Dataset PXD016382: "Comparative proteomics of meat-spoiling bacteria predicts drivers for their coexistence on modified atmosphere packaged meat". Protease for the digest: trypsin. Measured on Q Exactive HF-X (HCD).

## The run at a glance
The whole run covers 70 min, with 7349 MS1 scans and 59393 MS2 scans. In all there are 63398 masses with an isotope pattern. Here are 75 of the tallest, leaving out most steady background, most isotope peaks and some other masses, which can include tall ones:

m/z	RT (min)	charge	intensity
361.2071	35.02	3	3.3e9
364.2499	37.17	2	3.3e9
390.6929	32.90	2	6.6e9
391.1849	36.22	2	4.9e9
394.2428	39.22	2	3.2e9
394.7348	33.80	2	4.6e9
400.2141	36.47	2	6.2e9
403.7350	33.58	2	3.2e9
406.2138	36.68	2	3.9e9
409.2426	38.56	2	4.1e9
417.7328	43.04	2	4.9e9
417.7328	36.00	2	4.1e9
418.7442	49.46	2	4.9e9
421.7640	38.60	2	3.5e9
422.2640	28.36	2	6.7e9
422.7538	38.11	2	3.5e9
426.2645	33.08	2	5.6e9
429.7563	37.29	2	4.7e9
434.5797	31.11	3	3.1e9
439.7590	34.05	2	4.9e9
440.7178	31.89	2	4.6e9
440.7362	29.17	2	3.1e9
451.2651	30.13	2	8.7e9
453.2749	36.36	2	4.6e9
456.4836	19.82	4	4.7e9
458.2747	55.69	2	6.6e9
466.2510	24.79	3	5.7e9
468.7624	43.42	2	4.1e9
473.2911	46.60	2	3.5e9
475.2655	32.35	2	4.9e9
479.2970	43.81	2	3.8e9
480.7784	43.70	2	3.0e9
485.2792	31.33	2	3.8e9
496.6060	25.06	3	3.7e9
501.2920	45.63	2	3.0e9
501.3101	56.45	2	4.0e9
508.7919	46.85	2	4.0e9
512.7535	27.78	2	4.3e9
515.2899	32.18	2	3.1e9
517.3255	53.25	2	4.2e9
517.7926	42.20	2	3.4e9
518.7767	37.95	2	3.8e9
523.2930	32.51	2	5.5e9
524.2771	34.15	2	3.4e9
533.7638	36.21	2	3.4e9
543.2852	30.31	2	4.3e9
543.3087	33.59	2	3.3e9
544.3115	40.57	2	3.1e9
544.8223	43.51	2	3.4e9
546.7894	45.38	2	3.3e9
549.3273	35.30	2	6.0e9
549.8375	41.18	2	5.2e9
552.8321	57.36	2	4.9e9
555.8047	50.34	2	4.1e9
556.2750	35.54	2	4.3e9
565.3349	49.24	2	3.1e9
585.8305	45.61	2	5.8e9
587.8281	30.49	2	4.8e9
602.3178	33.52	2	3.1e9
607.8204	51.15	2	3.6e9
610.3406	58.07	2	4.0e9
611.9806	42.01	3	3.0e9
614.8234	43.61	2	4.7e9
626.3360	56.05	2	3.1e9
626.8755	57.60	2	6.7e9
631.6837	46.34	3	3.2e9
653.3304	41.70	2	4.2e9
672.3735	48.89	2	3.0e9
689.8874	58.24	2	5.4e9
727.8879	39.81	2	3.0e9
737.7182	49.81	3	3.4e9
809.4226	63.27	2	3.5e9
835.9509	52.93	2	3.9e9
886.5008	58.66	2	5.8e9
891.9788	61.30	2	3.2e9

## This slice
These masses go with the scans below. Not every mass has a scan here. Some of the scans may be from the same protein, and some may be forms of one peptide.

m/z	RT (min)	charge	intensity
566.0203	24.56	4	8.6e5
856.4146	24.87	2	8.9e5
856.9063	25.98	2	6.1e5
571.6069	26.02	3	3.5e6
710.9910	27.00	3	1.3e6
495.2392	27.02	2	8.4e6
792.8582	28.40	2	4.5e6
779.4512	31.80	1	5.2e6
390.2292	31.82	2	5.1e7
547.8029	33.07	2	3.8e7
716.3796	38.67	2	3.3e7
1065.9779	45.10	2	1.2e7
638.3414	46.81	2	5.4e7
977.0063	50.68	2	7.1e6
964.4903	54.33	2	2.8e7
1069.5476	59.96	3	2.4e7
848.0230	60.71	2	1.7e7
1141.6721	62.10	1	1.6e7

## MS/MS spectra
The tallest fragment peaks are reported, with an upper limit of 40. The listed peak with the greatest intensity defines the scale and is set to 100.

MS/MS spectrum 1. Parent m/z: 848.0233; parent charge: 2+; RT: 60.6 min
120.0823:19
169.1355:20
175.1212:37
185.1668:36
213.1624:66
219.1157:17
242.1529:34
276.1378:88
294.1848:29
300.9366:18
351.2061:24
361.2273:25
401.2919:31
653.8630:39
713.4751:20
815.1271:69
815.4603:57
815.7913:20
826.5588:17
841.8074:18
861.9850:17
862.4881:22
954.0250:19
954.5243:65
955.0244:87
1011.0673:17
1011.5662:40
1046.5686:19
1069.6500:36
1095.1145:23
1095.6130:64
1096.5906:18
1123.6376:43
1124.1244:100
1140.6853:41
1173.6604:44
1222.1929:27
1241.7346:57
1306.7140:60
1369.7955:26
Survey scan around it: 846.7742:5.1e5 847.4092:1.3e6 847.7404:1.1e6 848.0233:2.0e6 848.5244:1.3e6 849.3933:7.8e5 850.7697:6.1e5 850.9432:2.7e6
Best candidate: IVIQTANELQAILIR 0.99
What each peak is: 213.1624 b2, 1241.7346 y11, 1140.6853 y10, 175.1212 y1, 1069.6500 y9, 185.1668 a2, 401.2919 y3, 1369.7955 y12, 713.4751 y6, 826.5588 y7

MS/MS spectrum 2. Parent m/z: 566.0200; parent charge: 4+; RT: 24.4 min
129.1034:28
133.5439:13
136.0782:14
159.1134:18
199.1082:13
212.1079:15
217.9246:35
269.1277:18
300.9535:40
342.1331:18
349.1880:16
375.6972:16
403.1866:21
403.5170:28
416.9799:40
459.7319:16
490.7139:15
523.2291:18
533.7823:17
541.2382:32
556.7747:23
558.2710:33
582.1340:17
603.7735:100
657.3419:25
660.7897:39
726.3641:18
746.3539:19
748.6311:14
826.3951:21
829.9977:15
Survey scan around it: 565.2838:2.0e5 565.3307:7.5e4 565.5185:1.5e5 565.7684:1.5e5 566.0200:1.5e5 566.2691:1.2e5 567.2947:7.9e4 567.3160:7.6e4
Best candidate: KSNNNPNGLNPEDN[Deamidated]GKTDSSR isolated at M+2 0.45
What each peak is: 603.7735 y11++, 660.7897 y12++, 558.2710 b5, 541.2382 b5-NH3, 826.3951 b8, 342.1331 int(PED), 269.1277 int(PNG), 349.1880 y3, 375.6972 y7++, 490.7139 y9++, 199.1082 b2-NH3

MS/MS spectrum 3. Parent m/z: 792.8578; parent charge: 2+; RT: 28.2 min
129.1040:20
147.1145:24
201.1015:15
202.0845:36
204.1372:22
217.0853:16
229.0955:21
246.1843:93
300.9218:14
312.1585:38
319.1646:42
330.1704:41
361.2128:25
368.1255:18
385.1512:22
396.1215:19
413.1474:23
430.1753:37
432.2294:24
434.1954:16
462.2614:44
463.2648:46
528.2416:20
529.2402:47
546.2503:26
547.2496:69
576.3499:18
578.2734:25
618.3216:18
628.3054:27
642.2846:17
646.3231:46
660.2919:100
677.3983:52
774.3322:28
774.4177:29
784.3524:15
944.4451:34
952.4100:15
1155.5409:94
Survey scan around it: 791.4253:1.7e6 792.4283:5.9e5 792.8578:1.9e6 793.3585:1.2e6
Best candidate: SNNNPNGLNPEDN[Deamidated]GK 0.99
What each peak is: 660.2919 y6, 1155.5409 y11, 319.1646 y3, 430.1753 b4, 202.0845 b2, 944.4451 y9, 774.3322 y7, 578.2734 y11++, 147.1145 y1, 413.1474 b4-NH3, 204.1372 y2, 129.1040 y1-H2O, 642.2846 y6-H2O, 434.1954 y4

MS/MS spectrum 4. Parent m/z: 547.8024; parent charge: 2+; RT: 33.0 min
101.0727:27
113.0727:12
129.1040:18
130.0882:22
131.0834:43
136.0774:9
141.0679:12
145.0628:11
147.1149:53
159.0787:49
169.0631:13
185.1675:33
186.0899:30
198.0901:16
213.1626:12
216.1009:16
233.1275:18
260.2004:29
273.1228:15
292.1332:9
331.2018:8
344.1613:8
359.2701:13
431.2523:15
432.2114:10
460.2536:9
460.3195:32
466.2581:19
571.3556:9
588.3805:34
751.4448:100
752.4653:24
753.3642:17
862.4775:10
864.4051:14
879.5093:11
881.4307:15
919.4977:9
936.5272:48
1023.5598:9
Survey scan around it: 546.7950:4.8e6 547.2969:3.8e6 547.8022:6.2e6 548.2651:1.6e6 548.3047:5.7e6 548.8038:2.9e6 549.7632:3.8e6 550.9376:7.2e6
Best candidate: ASGQYQTVIK 0.99
What each peak is: 751.4448 y6, 147.1149 y1, 159.0787 b2, 936.5272 y8, 131.0834 a2, 588.3805 y5, 185.1675 int(VI-CO), 460.3195 y4, 186.0899 int(GQ), 260.2004 y2, 101.0727 imm. Q, 130.0882 y1-NH3, 129.1040 y1-H2O, 216.1009 b3, 198.0901 b3-H2O, 273.1228 int(SGQ), 431.2523 y7-H2O++, 359.2701 y3, 141.0679 b2-H2O, 213.1626 int(VI), 879.5093 y7, 145.0628 int(SG), 862.4775 y7-NH3, 292.1332 int(QY), 571.3556 y5-NH3, 460.2536 y8-NH3++, 1023.5598 y9, 136.0774 imm. Y, 919.4977 y8-NH3, 344.1613 b4

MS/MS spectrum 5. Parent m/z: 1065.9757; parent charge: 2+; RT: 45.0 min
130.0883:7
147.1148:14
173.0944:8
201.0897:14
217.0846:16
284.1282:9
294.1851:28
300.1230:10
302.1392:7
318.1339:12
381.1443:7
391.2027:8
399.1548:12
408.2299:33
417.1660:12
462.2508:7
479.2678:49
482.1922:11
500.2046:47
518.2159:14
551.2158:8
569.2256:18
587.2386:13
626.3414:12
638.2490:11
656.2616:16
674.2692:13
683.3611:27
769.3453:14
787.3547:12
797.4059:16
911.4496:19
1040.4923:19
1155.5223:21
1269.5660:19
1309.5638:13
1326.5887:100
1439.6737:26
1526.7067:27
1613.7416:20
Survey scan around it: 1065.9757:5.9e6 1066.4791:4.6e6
Best candidate: EATDTSSLGNDENNGFANFK 0.99
What each peak is: 1326.5887 y12, 479.2678 y4, 500.2046 b5-H2O, 408.2299 y3, 294.1851 y2, 683.3611 y6, 1526.7067 y14, 1439.6737 y13, 1155.5223 y10, 1613.7416 y15, 911.4496 y8, 1040.4923 y9, 1269.5660 y11, 217.0846 int(TD), 797.4059 y7, 147.1148 y1, 518.2159 b5, 201.0897 b2, 674.2692 b7-H2O, 587.2386 b6-H2O, 1309.5638 y12-NH3, 787.3547 b8-H2O, 417.1660 b4, 399.1548 b4-H2O, 318.1339 int(TDT), 626.3414 y5, 300.1230 int(TDT-H2O), 284.1282 b3-H2O, 173.0944 a2, 391.2027 y3-NH3, 302.1392 b3, 130.0883 y1-NH3

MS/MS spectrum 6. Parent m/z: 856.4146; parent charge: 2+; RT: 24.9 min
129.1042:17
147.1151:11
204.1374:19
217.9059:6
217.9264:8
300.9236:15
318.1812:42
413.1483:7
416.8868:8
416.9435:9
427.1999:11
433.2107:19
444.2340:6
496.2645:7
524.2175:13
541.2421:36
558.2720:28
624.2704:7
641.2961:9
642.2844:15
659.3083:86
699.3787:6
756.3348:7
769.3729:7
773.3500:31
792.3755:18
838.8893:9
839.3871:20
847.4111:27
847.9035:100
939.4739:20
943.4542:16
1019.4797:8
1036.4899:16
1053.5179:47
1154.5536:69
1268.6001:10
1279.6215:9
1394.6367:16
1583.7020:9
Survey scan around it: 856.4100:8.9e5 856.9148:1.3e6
Best candidate: KSNNNPNGLNPEDNGK 0.99
What each peak is: 847.9035 prec-NH3++, 659.3083 y6, 1154.5536 y11, 1053.5179 b10, 318.1812 y3, 541.2421 b5-NH3, 773.3500 y7, 558.2720 b5, 847.4111 prec-H2O++, 939.4739 b9, 433.2107 y4, 204.1374 y2, 792.3755 y15++, 129.1042 y1-H2O, 1036.4899 b10-NH3, 943.4542 y9, 1394.6367 b13, 642.2844 y6-NH3, 147.1151 y1, 427.1999 b4-NH3, 1268.6001 y12, 1279.6215 b12, 641.2961 y6-H2O, 1583.7020 y15, 756.3348 y7-NH3, 769.3729 b7, 444.2340 b4

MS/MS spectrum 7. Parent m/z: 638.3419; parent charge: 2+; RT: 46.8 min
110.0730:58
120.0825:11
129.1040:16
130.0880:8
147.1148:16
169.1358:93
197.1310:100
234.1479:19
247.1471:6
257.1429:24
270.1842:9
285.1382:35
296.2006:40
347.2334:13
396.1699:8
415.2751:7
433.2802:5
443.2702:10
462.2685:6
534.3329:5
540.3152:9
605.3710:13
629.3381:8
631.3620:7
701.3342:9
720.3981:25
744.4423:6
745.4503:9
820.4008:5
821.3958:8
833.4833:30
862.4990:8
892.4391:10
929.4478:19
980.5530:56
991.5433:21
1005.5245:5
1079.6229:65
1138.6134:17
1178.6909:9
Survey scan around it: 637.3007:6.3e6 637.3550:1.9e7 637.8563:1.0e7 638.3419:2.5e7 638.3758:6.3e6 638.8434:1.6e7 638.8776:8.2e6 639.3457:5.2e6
Best candidate: HFESSLLDLSK 0.99
What each peak is: 110.0730 imm. H, 285.1382 b2, 257.1429 a2, 991.5433 y9, 929.4478 b8, 234.1479 y2, 1138.6134 y10, 147.1148 y1, 129.1040 y1-H2O, 347.2334 y3, 120.0825 imm. F, 701.3342 b6, 862.4990 y8, 629.3381 prec-H2O++, 130.0880 y1-NH3, 396.1699 b3-H2O

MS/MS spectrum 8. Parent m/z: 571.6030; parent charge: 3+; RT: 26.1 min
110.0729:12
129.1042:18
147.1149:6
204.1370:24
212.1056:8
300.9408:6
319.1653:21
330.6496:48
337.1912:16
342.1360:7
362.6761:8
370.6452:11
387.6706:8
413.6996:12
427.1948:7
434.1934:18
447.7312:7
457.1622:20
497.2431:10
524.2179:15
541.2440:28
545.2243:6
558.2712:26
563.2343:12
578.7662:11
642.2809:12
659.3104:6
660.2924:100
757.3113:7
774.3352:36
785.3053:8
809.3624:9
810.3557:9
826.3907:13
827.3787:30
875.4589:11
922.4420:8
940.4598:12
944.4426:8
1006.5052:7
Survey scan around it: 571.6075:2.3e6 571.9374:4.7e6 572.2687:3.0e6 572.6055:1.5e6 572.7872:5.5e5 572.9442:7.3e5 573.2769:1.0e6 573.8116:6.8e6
Against scan 6, the neutral mass is about 0.97 Da heavier. Shared peaks include that scan's b5, y1 and y2. Shifted by that mass: that scan's y4 to 434.1934, y6 to 660.2924, y7 to 774.3352, y9 to 944.4426.
Best candidate: KSNNNPNGLNPEDN[Deamidated]GK 0.99
What each peak is: 660.2924 y6, 330.6496 y6++, 774.3352 y7, 541.2440 b5-NH3, 558.2712 b5, 204.1370 y2, 319.1653 y3, 457.1622 int(PEDN[Deamidated]), 129.1042 y1-H2O, 434.1934 y4, 826.3907 b8, 642.2809 y6-H2O, 563.2343 y5, 413.6996 b8++, 809.3624 b8-NH3, 944.4426 y9, 387.6706 y7++, 212.1056 int(NP), 922.4420 b9-NH3, 757.3113 y7-NH3, 427.1948 b4-NH3, 342.1360 int(PED), 545.2243 y5-H2O, 147.1149 y1

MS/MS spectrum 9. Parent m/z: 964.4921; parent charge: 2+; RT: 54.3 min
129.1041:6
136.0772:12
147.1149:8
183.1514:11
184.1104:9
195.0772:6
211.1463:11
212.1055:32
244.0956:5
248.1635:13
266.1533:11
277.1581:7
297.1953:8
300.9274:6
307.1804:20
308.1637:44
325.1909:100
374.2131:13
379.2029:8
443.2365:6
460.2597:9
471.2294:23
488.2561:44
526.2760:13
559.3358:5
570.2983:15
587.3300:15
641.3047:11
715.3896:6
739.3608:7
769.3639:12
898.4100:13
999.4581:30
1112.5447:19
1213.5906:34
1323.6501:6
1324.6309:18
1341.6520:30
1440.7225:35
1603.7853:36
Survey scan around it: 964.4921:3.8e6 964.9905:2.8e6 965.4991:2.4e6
Best candidate: NPIYVQTLTEQDFMTK 0.99
What each peak is: 325.1909 b3, 308.1637 b3-NH3, 488.2561 b4, 1603.7853 y13, 1440.7225 y12, 1213.5906 y10, 212.1055 b2, 1341.6520 y11, 999.4581 y8, 471.2294 b4-NH3, 307.1804 b3-H2O, 1112.5447 y9, 1324.6309 y11-NH3, 587.3300 b5, 570.2983 b5-NH3, 526.2760 y4, 248.1635 y2, 374.2131 int(PIY), 898.4100 y7, 136.0772 imm. Y, 769.3639 y6, 183.1514 int(PI-CO), 211.1463 int(PI), 641.3047 y5, 184.1104 a2, 460.2597 a4, 379.2029 y3, 147.1149 y1, 297.1953 a3, 277.1581 int(IY), 1323.6501 y11-H2O, 195.0772 b2-NH3, 129.1041 y1-H2O, 715.3896 b6, 244.0956 int(QD)

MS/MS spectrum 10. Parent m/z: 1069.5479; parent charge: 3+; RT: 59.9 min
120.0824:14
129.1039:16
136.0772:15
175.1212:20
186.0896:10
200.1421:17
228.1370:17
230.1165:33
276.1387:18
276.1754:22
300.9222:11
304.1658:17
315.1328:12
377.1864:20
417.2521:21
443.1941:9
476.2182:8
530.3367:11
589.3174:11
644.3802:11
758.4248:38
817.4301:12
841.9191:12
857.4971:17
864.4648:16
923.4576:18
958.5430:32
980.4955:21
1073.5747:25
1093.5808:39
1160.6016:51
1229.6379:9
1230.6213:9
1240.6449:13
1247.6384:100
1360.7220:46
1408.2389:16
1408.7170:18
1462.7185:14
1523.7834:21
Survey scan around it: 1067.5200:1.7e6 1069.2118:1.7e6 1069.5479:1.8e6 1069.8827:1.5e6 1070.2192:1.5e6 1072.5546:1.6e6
Best candidate: TQFKPSQYIFQEGQYLSSDTVNNLLER isolated at M+1 0.99
What each peak is: 1247.6384 y11, 1160.6016 y10, 1360.7220 y12, 1093.5808 b9, 758.4248 y6, 230.1165 b2, 958.5430 y8, 1073.5747 y9, 276.1754 int(FK), 417.2521 y3, 980.4955 b8, 1523.7834 y13, 175.1212 y1, 377.1864 b3, 276.1387 int(QF), 923.4576 b15++, 857.4971 y7, 200.1421 int(NL-CO), 304.1658 y2, 228.1370 int(NL), 136.0772 imm. Y, 120.0824 imm. F, 1240.6449 b10, 841.9191 b14++, 817.4301 b7, 315.1328 int(QEG), 644.3802 y5, 530.3367 y4, 186.0896 int(GQ), 443.1941 int(QEGQ), 1229.6379 y11-H2O, 1230.6213 y11-NH3, 476.2182 int(PSQY)

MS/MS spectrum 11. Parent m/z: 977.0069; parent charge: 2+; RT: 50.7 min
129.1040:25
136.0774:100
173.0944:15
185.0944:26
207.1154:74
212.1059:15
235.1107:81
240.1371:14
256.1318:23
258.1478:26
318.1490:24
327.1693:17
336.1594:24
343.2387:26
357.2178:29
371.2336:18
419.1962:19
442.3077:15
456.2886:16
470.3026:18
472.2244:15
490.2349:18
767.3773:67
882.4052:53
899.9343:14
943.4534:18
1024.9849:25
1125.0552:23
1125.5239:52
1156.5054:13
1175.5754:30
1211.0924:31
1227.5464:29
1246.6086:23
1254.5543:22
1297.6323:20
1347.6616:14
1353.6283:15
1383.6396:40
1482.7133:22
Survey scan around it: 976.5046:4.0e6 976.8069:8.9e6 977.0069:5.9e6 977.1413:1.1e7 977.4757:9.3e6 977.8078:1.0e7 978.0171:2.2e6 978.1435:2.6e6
Best candidate: LSGIVVGVAMNTQDEYQK isolated at M+1 0.90
What each peak is: 136.0774 imm. Y, 1383.6396 y12, 357.2178 int(SGIV), 1227.5464 y10, 343.2387 a4, 258.1478 b3, 129.1040 y1-H2O, 1482.7133 y13, 371.2336 b4, 470.3026 b5, 442.3077 a5, 240.1371 b3-H2O, 1156.5054 y9

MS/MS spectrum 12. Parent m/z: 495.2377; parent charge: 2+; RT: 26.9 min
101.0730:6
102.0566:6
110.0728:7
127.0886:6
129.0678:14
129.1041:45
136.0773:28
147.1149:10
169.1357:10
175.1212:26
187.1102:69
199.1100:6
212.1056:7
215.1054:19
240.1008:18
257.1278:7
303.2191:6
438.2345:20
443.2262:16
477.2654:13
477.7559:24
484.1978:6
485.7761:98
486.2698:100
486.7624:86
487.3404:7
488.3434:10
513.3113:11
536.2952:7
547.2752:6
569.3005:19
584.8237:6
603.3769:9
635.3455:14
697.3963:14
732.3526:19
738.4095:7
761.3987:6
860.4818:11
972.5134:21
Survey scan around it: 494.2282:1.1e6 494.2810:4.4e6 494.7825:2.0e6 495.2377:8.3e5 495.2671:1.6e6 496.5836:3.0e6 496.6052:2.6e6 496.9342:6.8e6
Best candidate: EQYGTTYK 0.90
What each peak is: 136.0773 imm. Y, 732.3526 y6, 569.3005 y5, 240.1008 b2-H2O, 147.1149 y1, 102.0566 a1

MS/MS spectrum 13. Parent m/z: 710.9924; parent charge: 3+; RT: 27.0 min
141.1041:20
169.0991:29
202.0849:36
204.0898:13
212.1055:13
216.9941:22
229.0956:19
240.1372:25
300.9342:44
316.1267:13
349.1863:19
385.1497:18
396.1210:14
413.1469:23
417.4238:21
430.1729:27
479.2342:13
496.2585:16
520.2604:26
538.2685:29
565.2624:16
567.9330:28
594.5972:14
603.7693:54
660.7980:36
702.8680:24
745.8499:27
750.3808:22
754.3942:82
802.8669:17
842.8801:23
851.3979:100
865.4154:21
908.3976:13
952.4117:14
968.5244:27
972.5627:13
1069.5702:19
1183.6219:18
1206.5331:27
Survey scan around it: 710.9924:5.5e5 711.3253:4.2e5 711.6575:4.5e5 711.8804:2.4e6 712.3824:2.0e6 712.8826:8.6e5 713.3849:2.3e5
Compared with scan 3, the neutral mass is about 546.25 Da heavier. Recurring here: that scan's b2 and b4. Shifted by that mass, divided by the ion's charge: that scan's y2 to 750.3808 (y7 here), y3 to 865.4154 (y8 here), y6 to 1206.5331 (y11 here), y11++ to 851.3979 (y16++ here).
Best candidate: SNNNPNGLNPEDN[Deamidated]GKTDSSR 0.99
What each peak is: 851.3979 y16++, 603.7693 y11++, 202.0849 b2, 660.7980 y12++, 430.1729 b4, 745.8499 y14++, 1206.5331 y11, 842.8801 y16-NH3++, 413.1469 b4-NH3, 750.3808 y7, 865.4154 y8, 229.0956 int(NN), 349.1863 y3, 802.8669 y15++, 496.2585 int(PNGLN), 565.2624 y5, 212.1055 int(NP), 316.1267 b3, 908.3976 b9-NH3

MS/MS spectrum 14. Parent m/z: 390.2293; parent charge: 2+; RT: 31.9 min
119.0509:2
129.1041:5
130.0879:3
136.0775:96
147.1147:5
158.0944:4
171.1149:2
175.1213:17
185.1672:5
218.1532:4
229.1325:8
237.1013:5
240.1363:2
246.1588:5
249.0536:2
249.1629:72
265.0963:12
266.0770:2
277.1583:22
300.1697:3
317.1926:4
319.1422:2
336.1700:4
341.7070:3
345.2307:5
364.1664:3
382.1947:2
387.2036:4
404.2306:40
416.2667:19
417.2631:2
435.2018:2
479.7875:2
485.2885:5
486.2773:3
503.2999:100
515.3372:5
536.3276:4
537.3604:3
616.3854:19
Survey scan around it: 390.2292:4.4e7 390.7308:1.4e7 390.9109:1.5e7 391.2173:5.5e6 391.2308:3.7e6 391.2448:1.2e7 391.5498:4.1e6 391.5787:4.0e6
Best candidate: YLVSAAR 0.99
What each peak is: 503.2999 y5, 136.0775 imm. Y, 249.1629 a2, 404.2306 y4, 277.1583 b2, 616.3854 y6, 175.1213 y1, 229.1325 y2-NH3, 485.2885 y5-H2O, 246.1588 y2, 158.0944 y1-NH3, 387.2036 y4-NH3, 300.1697 y3-NH3, 486.2773 y5-NH3

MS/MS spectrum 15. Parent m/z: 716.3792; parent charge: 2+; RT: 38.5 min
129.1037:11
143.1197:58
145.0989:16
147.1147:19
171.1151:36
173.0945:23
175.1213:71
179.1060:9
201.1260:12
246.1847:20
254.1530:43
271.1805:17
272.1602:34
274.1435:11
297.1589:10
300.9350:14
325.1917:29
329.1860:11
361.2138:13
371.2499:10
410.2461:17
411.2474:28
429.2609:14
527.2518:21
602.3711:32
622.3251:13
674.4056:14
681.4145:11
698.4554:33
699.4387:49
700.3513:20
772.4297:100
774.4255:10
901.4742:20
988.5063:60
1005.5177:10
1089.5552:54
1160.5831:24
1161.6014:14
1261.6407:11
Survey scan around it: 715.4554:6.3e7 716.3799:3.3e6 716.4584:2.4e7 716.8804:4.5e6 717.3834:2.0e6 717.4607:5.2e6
Best candidate: GITATSEPNSLDVK 0.99
What each peak is: 772.4297 y7, 988.5063 y9, 143.1197 a2, 1089.5552 y10, 254.1530 b3-H2O, 171.1151 b2, 325.1917 b4-H2O, 173.0945 int(TA), 527.2518 int(PNSLD), 246.1847 y2, 901.4742 y8, 147.1147 y1, 145.0989 int(TA-CO), 361.2138 y3, 622.3251 y12-H2O++, 201.1260 int(SL), 129.1037 y1-H2O, 274.1435 int(TAT), 1261.6407 y12

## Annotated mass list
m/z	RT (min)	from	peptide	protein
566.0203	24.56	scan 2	KSNNNPNGLNPEDN[Deamidated]GKTDSSR isolated at M+2 (only a guess)	CamS family sex pheromone protein (A0A9Q3XSS9), if the peptide is right
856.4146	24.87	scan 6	KSNNNPNGLNPEDNGK	CamS family sex pheromone protein (A0A9Q3XSS9)
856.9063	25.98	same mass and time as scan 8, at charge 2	KSNNNPNGLNPEDN[Deamidated]GK	CamS family sex pheromone protein (A0A9Q3XSS9)
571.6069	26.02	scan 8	KSNNNPNGLNPEDN[Deamidated]GK	CamS family sex pheromone protein (A0A9Q3XSS9)
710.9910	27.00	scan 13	SNNNPNGLNPEDN[Deamidated]GKTDSSR	CamS family sex pheromone protein (A0A9Q3XSS9)
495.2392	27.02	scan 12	EQYGTTYK	CamS family sex pheromone protein (A0A9Q3XSS9)
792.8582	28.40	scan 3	SNNNPNGLNPEDN[Deamidated]GK	CamS family sex pheromone protein (A0A9Q3XSS9)
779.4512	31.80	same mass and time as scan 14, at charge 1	YLVSAAR	CamS family sex pheromone protein (A0A9Q3XSS9)
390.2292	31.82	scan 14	YLVSAAR	CamS family sex pheromone protein (A0A9Q3XSS9)
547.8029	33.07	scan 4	ASGQYQTVIK	CamS family sex pheromone protein (A0A9Q3XSS9)
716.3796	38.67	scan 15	GITATSEPNSLDVK	CamS family sex pheromone protein (A0A9Q3XSS9)
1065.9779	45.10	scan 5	EATDTSSLGNDENNGFANFK	CamS family sex pheromone protein (A0A9Q3XSS9)
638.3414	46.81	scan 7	HFESSLLDLSK	CamS family sex pheromone protein (A0A9Q3XSS9)
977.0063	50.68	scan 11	LSGIVVGVAMNTQDEYQK isolated at M+1	CamS family sex pheromone protein (A0A9Q3XSS9)
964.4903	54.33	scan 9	NPIYVQTLTEQDFMTK	CamS family sex pheromone protein (A0A9Q3XSS9)
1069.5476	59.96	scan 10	TQFKPSQYIFQEGQYLSSDTVNNLLER isolated at M+1	CamS family sex pheromone protein (A0A9Q3XSS9)
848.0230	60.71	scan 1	IVIQTANELQAILIR	CamS family sex pheromone protein (A0A9Q3XSS9)
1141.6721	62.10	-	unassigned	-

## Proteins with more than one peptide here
- Scans 1, 3, 4, 5, 6, 7, 8, 9, 10, 11, 12, 13, 14 and 15: 13 peptides of CamS family sex pheromone protein (KIJ12_03280, A0A9Q3XSS9). These scans cover residues 49-58, 62-157, 164-189, 270-289 and 353-367 of its 380 residues. Scan 2 may belong here too.